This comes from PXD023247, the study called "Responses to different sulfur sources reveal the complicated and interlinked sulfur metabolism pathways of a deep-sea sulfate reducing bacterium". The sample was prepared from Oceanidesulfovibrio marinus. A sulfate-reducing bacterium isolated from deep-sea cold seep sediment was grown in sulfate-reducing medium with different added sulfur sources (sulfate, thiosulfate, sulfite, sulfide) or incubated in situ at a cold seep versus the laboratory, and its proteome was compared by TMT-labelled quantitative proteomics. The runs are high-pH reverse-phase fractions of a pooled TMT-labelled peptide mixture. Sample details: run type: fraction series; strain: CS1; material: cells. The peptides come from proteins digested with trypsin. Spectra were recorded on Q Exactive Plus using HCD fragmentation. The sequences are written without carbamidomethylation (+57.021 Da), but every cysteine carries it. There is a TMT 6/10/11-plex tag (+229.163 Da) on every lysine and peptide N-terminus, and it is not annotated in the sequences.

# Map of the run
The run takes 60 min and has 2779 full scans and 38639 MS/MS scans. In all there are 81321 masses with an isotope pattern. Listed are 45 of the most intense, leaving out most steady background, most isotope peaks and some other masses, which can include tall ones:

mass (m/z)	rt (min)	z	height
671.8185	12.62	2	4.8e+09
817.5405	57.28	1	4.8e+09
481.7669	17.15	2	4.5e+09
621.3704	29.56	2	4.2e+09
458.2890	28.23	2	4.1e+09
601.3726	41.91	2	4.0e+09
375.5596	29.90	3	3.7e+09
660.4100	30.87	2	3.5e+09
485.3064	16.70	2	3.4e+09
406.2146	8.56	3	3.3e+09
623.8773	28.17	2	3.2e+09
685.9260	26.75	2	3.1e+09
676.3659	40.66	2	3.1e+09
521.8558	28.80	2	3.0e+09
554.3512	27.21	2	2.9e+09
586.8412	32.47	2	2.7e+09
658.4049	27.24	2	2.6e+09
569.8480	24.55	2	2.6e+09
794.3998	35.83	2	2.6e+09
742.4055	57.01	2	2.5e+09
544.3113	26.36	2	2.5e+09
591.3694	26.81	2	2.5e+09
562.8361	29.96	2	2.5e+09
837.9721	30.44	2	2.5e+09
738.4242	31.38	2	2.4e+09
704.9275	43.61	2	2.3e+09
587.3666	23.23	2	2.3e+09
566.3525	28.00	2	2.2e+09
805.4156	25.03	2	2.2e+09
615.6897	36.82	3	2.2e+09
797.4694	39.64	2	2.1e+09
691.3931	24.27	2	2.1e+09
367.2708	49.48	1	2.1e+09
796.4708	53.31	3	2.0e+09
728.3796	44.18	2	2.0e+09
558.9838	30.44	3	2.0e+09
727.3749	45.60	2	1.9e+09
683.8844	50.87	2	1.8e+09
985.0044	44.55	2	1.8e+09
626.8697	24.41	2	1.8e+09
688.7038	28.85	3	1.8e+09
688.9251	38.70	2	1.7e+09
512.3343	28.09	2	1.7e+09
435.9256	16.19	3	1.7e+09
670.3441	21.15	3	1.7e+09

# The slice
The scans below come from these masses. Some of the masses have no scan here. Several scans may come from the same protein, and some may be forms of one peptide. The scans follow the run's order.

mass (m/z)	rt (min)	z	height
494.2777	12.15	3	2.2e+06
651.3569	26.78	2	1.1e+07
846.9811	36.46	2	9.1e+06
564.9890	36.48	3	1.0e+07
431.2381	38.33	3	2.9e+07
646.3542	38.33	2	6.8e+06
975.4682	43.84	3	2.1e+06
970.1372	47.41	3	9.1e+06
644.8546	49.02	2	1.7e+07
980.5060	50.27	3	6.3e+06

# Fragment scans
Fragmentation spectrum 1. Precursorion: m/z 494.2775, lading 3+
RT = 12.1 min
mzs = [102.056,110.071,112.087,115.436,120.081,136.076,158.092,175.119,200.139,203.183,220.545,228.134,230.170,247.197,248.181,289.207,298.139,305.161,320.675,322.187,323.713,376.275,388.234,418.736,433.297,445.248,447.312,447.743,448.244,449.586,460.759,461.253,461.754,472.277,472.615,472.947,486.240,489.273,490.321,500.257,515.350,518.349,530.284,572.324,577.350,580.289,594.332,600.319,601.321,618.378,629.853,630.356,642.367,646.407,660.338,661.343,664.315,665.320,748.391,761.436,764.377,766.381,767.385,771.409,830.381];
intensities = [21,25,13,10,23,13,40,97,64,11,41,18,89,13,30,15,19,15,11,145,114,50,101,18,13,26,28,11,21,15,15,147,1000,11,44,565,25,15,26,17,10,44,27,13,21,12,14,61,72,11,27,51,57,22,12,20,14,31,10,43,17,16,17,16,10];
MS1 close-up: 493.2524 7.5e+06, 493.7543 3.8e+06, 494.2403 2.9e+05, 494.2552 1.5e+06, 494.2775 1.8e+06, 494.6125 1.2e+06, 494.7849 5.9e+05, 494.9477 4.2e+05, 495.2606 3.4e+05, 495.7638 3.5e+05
Peptide: unassigned

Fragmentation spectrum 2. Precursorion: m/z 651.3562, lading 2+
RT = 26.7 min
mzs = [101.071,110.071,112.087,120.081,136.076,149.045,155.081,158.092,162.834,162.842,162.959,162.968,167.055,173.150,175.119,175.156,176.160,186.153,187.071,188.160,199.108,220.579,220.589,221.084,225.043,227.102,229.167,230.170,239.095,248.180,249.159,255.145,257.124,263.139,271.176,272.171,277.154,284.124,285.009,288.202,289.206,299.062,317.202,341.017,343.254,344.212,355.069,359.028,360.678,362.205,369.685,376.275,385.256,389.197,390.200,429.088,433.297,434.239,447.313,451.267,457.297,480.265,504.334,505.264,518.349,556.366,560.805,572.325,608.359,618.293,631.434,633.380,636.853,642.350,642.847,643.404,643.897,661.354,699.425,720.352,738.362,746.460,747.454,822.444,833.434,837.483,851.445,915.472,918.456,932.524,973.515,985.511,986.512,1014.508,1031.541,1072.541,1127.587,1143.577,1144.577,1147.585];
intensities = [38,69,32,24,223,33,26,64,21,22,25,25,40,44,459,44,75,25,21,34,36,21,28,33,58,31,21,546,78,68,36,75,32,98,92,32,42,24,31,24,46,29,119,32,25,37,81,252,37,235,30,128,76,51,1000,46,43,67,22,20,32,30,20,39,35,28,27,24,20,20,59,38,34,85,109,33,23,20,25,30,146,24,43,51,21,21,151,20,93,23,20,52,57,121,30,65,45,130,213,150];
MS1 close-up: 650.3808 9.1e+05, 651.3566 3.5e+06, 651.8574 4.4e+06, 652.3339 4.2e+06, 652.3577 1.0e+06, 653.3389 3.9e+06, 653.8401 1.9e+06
Peptide: SYGNSIYLR (0.99)
Peak identities:
ion	m/z
imm(R-NH3)	112.087
imm(Y)	136.076
y1-NH3+	158.092
y1+	175.119
intact tag	230.170
y2-NH3+	271.176
y2+	288.202
a1+	289.206
b1+	317.202
y3-NH3+	434.239
y3+	451.267
b2+	480.265
parent-H2O++	642.350
parent-NH3++	642.847
b5-H2O+	720.352
b5+	738.362
y7+	822.444
b6-H2O+	833.434
b6+	851.445
y8+	985.511
a7+	986.512
b7+	1014.508
b8+	1127.587

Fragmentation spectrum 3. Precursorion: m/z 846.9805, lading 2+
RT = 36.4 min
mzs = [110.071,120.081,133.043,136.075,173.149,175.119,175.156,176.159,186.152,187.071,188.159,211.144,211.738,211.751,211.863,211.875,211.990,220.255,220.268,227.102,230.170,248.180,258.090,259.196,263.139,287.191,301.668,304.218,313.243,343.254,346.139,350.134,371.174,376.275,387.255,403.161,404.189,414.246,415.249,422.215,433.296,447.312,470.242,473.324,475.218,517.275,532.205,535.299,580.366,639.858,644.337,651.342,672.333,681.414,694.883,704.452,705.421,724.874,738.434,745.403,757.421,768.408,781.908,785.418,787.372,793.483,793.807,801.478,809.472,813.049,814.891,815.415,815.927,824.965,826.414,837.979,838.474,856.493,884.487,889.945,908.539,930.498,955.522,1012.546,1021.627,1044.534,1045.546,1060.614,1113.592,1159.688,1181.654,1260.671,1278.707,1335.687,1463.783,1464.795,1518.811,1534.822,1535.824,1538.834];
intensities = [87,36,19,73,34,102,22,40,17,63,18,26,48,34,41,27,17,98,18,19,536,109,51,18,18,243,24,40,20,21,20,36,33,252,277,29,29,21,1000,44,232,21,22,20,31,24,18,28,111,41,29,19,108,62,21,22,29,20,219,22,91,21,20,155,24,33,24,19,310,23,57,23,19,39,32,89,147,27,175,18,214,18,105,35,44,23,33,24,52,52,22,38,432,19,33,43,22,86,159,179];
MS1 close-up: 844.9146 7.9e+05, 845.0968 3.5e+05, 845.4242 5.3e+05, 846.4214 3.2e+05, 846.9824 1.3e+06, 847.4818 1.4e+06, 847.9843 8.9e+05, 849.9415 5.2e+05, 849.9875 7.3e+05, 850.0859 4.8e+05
Peptide: GQPCIVAGTFGK (0.99)
Peak identities:
ion	m/z
imm(F)	120.081
imm(C(cam))	133.043
intact tag	230.170
int. PC	258.090
a1+	259.196
b1+	287.191
int. PCI	371.174
y1+	376.275
a2+	387.255
b2+	415.249
y2+	433.296
int. PCIV	470.242
y3+	580.366
y10++	639.858
a4+	644.337
b4+	672.333
y4+	681.414
y11-H2O++	694.883
y5+	738.434
a5+	757.421
b5+	785.418
y6+	809.472
parent-H2O++	837.979
parent-NH3++	838.474
a6+	856.493
b6+	884.487
y7+	908.539
b7+	955.522
b8+	1012.546
y8+	1021.627
b9+	1113.592
y9+	1181.654
b10+	1260.671
y10+	1278.707

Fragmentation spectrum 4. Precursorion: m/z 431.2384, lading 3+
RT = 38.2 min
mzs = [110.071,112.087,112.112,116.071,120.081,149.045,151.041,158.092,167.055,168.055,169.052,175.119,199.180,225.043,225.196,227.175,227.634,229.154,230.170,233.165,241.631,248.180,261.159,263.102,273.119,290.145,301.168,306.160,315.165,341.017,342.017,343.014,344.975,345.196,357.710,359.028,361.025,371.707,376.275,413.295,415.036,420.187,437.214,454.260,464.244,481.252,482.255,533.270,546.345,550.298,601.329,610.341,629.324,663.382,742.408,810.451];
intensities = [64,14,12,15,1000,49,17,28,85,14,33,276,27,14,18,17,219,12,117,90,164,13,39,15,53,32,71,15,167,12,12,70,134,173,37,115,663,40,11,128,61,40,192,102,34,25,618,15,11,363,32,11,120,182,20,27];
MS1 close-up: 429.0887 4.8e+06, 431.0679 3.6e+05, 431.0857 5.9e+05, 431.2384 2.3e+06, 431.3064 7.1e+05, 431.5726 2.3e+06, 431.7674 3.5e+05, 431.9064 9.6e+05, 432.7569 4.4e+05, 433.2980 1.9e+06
Peptide: DHFLLFDR (0.99)
Peak identities:
ion	m/z
imm(H)	110.071
imm(R-NH3)	112.087
imm(F)	120.081
y1-NH3+	158.092
y1+	175.119
int. LL-CO	199.180
int. LL	227.175
intact tag	230.170
int. FL-CO	233.165
b2++	241.631
int. FL	261.159
int. FD	263.102
y2-NH3+	273.119
y2+	290.145
b3-H2O++	306.160
b3++	315.165
b1+	345.196
b4++	371.707
y3-NH3+	420.187
y3+	437.214
a2+	454.260
b2-H2O+	464.244
b2+	482.255
y4-NH3+	533.270
y4+	550.298
a3+	601.329
b3+	629.324
y5+	663.382
b4+	742.408
y6+	810.451

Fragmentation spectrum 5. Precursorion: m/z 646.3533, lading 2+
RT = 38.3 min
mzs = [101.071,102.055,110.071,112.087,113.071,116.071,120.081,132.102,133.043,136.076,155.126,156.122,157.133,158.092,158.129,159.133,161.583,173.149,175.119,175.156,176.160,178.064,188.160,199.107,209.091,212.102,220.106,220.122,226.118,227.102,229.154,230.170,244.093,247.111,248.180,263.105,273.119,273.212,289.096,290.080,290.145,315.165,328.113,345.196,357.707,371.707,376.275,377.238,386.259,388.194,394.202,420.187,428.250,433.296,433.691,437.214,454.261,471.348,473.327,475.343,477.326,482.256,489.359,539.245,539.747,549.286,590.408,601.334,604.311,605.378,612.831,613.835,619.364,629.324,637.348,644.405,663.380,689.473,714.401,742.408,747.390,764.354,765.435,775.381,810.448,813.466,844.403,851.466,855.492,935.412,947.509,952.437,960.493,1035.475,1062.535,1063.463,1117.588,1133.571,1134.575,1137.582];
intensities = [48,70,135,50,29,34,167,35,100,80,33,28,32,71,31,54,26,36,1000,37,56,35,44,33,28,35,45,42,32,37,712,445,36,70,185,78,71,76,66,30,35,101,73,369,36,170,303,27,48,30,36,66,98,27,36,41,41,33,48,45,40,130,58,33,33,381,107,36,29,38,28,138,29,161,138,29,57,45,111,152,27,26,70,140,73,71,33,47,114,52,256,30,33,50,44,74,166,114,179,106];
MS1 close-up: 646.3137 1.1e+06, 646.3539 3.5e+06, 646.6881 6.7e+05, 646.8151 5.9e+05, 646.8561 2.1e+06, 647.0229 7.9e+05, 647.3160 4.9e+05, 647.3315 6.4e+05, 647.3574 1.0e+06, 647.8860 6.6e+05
Same neutral mass as scan 4, in a different charge state and at about the same time. Shared peaks include scan 4's b3+, b4+, b4++, y1+, y2+, y3+, y5+ and y6+.
Peptide: DHFLLFDR (0.99)
Peak identities:
ion	m/z
imm(H)	110.071
imm(R-NH3)	112.087
imm(F)	120.081
y1-NH3+	158.092
y1+	175.119
intact tag	230.170
y2-NH3+	273.119
y2+	290.145
b1+	345.196
b4++	371.707
y3-NH3+	420.187
b5++	428.250
y3+	437.214
a2+	454.261
b2+	482.256
a3+	601.334
b3+	629.324
parent-H2O++	637.348
y5+	663.380
b4+	742.408
y6+	810.448
b5+	855.492
y7+	947.509
b7+	1117.588

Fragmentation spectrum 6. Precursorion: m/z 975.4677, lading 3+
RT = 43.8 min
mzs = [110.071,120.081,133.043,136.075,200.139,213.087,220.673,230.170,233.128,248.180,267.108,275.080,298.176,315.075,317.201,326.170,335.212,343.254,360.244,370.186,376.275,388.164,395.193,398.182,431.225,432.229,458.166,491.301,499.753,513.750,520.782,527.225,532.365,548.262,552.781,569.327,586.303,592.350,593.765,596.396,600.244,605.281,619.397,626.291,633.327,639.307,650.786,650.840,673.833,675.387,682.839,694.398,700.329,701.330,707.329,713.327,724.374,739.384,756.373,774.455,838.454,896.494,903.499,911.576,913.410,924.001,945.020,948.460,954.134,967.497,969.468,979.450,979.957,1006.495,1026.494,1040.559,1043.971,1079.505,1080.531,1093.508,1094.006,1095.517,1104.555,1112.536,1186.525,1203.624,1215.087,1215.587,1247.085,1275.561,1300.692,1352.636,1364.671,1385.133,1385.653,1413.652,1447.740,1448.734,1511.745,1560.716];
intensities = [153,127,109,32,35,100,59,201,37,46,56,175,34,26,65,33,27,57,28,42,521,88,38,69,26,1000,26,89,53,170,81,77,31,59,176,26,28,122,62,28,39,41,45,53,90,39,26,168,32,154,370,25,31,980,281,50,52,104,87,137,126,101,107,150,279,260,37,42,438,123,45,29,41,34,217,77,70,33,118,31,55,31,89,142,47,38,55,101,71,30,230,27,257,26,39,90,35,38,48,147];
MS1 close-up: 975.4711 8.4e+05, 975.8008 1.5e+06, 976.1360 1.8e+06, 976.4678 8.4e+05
Peptide: SDPGDPDICNLFPYHEVM(+15.99)TDK (0.99)
Peak identities:
ion	m/z
imm(H)	110.071
imm(F)	120.081
imm(C(cam))	133.043
imm(Y)	136.075
int. DP	213.087
intact tag	230.170
int. HE	267.108
int. CN	275.080
b1+	317.201
int. PDI	326.170
y1+	376.275
int. ICN	388.164
int. PYH	398.182
b2+	432.229
y2+	491.301
y7-CH4SO++	520.782
int. PYHE	527.225
y7++	552.781
b4+	586.303
y3+	592.350
int. PDICN	600.244
int. PYHEV	626.291
y9-CH4SO++	650.840
y9-H2O++	673.833
y4-CH4SO+	675.387
y9++	682.839
b5+	701.330
int. PDICNL	713.327
y10-CH4SO++	724.374
y4+	739.384
y10++	756.373
y5-CH4SO+	774.455
y5+	838.454
y6-CH4SO+	903.499
b7+	913.410
parent-CH4SO+++	954.134
y6+	967.497
parent-H2O+++	969.468
b15++	979.450
b15++ isotope	979.957
y14++	1006.495
b8+	1026.494
y7-CH4SO+	1040.559
b16++	1043.971
y16-CH4SO++	1080.531
b17++	1093.508
b17++ isotope	1094.006
y7+	1104.555
y16++	1112.536
b9+	1186.525
y8-CH4SO+	1203.624
y19-CH4SO++	1215.087
y19-CH4SO++ isotope	1215.587
y19++	1247.085
y9+	1364.671
a11+	1385.653
b11+	1413.652
y10-CH4SO+	1447.740
y10-CH4SO+ isotope	1448.734
y10+	1511.745
b12+	1560.716

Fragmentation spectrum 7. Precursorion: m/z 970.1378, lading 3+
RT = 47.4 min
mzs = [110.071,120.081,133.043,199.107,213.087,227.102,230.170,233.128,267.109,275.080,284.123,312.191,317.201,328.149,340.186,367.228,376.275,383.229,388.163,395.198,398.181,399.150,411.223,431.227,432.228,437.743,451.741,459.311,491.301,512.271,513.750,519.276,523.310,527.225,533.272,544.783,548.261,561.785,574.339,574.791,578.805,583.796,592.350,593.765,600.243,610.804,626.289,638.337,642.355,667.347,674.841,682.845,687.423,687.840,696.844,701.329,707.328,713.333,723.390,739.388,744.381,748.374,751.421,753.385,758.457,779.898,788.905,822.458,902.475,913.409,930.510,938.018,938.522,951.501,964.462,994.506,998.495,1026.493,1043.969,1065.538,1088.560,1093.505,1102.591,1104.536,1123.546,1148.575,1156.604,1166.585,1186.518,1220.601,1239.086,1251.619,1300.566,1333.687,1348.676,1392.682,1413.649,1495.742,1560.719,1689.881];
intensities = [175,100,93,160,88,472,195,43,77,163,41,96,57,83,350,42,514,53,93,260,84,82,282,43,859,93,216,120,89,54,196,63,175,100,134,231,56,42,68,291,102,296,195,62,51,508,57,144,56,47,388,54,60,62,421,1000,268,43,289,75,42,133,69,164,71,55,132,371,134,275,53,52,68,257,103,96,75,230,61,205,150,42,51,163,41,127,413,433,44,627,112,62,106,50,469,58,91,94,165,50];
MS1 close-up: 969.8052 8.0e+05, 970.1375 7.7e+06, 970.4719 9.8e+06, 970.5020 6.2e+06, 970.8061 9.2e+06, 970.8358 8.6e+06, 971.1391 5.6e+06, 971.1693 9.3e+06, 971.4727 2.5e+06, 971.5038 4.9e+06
Relative to scan 6, the neutral mass is about 15.99 Da lighter. Shared peaks include scan 6's b9+, b11+, b12+, b16++, b17++, y1+, y2+ and y3+. Shifted by that mass, divided by the ion's charge: scan 6's y4+ to 723.390, y5+ to 822.458, y6+ to 951.501, y7+ to 1088.560, y7++ to 544.783.
Peptide: SDPGDPDICNLFPYHEVMTDK (0.99)
Peak identities:
ion	m/z
imm(H)	110.071
imm(F)	120.081
imm(C(cam))	133.043
int. DP	213.087
intact tag	230.170
int. HE	267.109
int. CN	275.080
b1+	317.201
y1+	376.275
int. ICN	388.163
int. PYH	398.181
b2+	432.228
y2+	491.301
int. PYHE	527.225
y7++	544.783
y3-H2O+	574.339
y3+	592.350
int. PDICN	600.243
int. PYHEV	626.289
y9++	674.841
b5+	701.329
int. PDICNL	713.333
y4+	723.390
y10++	748.374
y5+	822.458
b7+	913.409
y6+	951.501
parent-NH3+++	964.462
y14++	998.495
b8+	1026.493
b16++	1043.969
y7+	1088.560
b17++	1093.505
y16++	1104.536
b9+	1186.518
y19++	1239.086
y8+	1251.619
b10+	1300.566
y9+	1348.676
b11+	1413.649
y10+	1495.742
b12+	1560.719

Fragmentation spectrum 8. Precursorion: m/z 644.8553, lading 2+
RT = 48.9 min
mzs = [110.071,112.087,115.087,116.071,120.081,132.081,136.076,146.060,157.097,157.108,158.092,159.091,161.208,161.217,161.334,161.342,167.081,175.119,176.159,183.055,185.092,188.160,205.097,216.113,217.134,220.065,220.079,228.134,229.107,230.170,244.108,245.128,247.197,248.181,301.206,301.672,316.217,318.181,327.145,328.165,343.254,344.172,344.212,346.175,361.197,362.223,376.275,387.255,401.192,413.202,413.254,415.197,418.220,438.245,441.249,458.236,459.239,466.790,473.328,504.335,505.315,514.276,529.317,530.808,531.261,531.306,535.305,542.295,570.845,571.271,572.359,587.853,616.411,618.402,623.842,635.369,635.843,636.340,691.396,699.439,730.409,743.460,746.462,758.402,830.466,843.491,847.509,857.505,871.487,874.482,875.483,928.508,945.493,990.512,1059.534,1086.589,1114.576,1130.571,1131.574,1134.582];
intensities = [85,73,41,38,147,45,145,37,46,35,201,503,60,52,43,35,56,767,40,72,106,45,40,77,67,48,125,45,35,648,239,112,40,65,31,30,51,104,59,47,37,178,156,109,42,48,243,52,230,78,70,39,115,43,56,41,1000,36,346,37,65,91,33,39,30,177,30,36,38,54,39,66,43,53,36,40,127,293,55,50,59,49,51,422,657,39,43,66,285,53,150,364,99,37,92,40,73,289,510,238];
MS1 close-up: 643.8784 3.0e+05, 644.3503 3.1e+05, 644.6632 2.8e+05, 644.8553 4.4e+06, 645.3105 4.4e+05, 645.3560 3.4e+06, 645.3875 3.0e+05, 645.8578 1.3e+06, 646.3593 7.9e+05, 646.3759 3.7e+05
Peptide: NDWLLGWR (0.99)
Peak identities:
ion	m/z
imm(R-NH3)	112.087
y1-H2O+	157.108
y1-NH3+	158.092
imm(W)	159.091
y1+	175.119
int. GW-CO	216.113
intact tag	230.170
int. GW	244.108
a1+	316.217
y2-NH3+	344.172
b1+	344.212
y2+	361.197
y3-NH3+	401.192
int. WLL	413.254
int. DWL	415.197
y3+	418.220
b2+	459.239
y4-NH3+	514.276
y4+	531.306
parent-H2O++	635.843
parent-NH3++	636.340
a4+	730.409
b4+	758.402
y6+	830.466
a5+	843.491
b5+	871.487
b6+	928.508
y7+	945.493

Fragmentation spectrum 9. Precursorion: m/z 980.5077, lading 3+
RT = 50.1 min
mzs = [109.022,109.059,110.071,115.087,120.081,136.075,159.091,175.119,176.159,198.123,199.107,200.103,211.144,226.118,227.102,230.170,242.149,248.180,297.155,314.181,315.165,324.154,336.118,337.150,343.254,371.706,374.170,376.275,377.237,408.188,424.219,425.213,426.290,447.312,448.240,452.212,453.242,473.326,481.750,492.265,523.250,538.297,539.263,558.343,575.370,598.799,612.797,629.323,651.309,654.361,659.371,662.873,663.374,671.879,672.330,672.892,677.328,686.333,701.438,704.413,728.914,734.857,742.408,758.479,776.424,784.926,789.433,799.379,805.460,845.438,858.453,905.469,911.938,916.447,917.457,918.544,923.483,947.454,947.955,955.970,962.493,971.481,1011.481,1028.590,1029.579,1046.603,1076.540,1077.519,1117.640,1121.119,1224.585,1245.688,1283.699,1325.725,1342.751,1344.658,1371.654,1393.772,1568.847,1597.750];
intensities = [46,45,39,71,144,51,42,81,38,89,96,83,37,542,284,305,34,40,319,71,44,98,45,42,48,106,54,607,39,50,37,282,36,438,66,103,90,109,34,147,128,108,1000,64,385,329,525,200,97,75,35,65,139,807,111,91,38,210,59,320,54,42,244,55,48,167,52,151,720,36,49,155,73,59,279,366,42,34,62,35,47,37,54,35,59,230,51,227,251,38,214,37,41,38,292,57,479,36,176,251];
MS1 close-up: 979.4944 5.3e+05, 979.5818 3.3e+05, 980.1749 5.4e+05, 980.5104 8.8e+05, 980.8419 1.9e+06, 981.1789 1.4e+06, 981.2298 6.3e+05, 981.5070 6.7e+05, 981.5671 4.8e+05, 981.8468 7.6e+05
Peptide: FN(+0.98)HLYGDFFPEPQAQLTEQAK (0.99)
Peak identities:
ion	m/z
imm(H)	110.071
imm(F)	120.081
imm(Y)	136.075
int. PQ-CO	198.123
int. PE-CO	199.107
int. QA	200.103
int. PQ	226.118
int. PE	227.102
intact tag	230.170
int. QL	242.149
int. PQA	297.155
b3++	315.165
int. PEP	324.154
int. YGD	336.118
b4++	371.706
int. FPE	374.170
y1+	376.275
b1+	377.237
int. PQAQ	425.213
y2+	447.312
int. PEPQ	452.212
b5++	453.242
b6++	481.750
b2+	492.265
int. PEPQA	523.250
int. PQAQL	538.297
b7++	539.263
y3-NH3+	558.343
y3+	575.370
b8++	612.797
b3+	629.323
int. PEPQAQ	651.309
y10-H2O++	662.873
y10++	671.879
b9-H2O++	677.328
b9++	686.333
y4+	704.413
b10++	734.857
b4+	742.408
y12++	784.926
b11++	799.379
y5+	805.460
y13++	858.453
b5+	905.469
b13++	911.938
y6+	918.544
y14-NH3++	923.483
b14++	947.454
b14++ isotope	947.955
b6+	962.493
b15++	1011.481
y7-H2O+	1028.590
y7-NH3+	1029.579
y7+	1046.603
b7+	1077.519
y8+	1117.640
b8+	1224.585
y9+	1245.688
y10-NH3+	1325.725
y10+	1342.751
b9+	1371.654
y12+	1568.847
b11+	1597.750

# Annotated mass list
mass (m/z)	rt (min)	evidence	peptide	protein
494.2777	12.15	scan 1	not assigned	-
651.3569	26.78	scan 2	SYGNSIYLR	trpS
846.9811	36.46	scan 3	GQPCIVAGTFGK	Biotin--protein ligase (A0ABX6NIS3)
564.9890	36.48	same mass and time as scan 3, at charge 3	GQPCIVAGTFGK	Biotin--protein ligase (A0ABX6NIS3)
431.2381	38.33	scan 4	DHFLLFDR	Biotin--protein ligase (A0ABX6NIS3)
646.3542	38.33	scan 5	DHFLLFDR	Biotin--protein ligase (A0ABX6NIS3)
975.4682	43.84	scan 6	SDPGDPDICNLFPYHEVM(+15.99)TDK	trpS
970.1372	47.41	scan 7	SDPGDPDICNLFPYHEVMTDK	trpS
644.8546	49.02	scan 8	NDWLLGWR	Biotin--protein ligase (A0ABX6NIS3)
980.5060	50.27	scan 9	FN(+0.98)HLYGDFFPEPQAQLTEQAK	trpS

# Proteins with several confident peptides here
- Scans 2, 6, 7 and 9: 3 peptides of Tryptophan--tRNA ligase (trpS, A0A6P1ZBC1). These scans cover residues 169-189, 201-209 and 232-252 of its 330 residues.
- Scans 3, 4, 5 and 8: 3 peptides of Biotin--protein ligase (E8L03_17280, A0ABX6NIS3). These scans cover residues 213-224 and 296-311 of its 423 residues.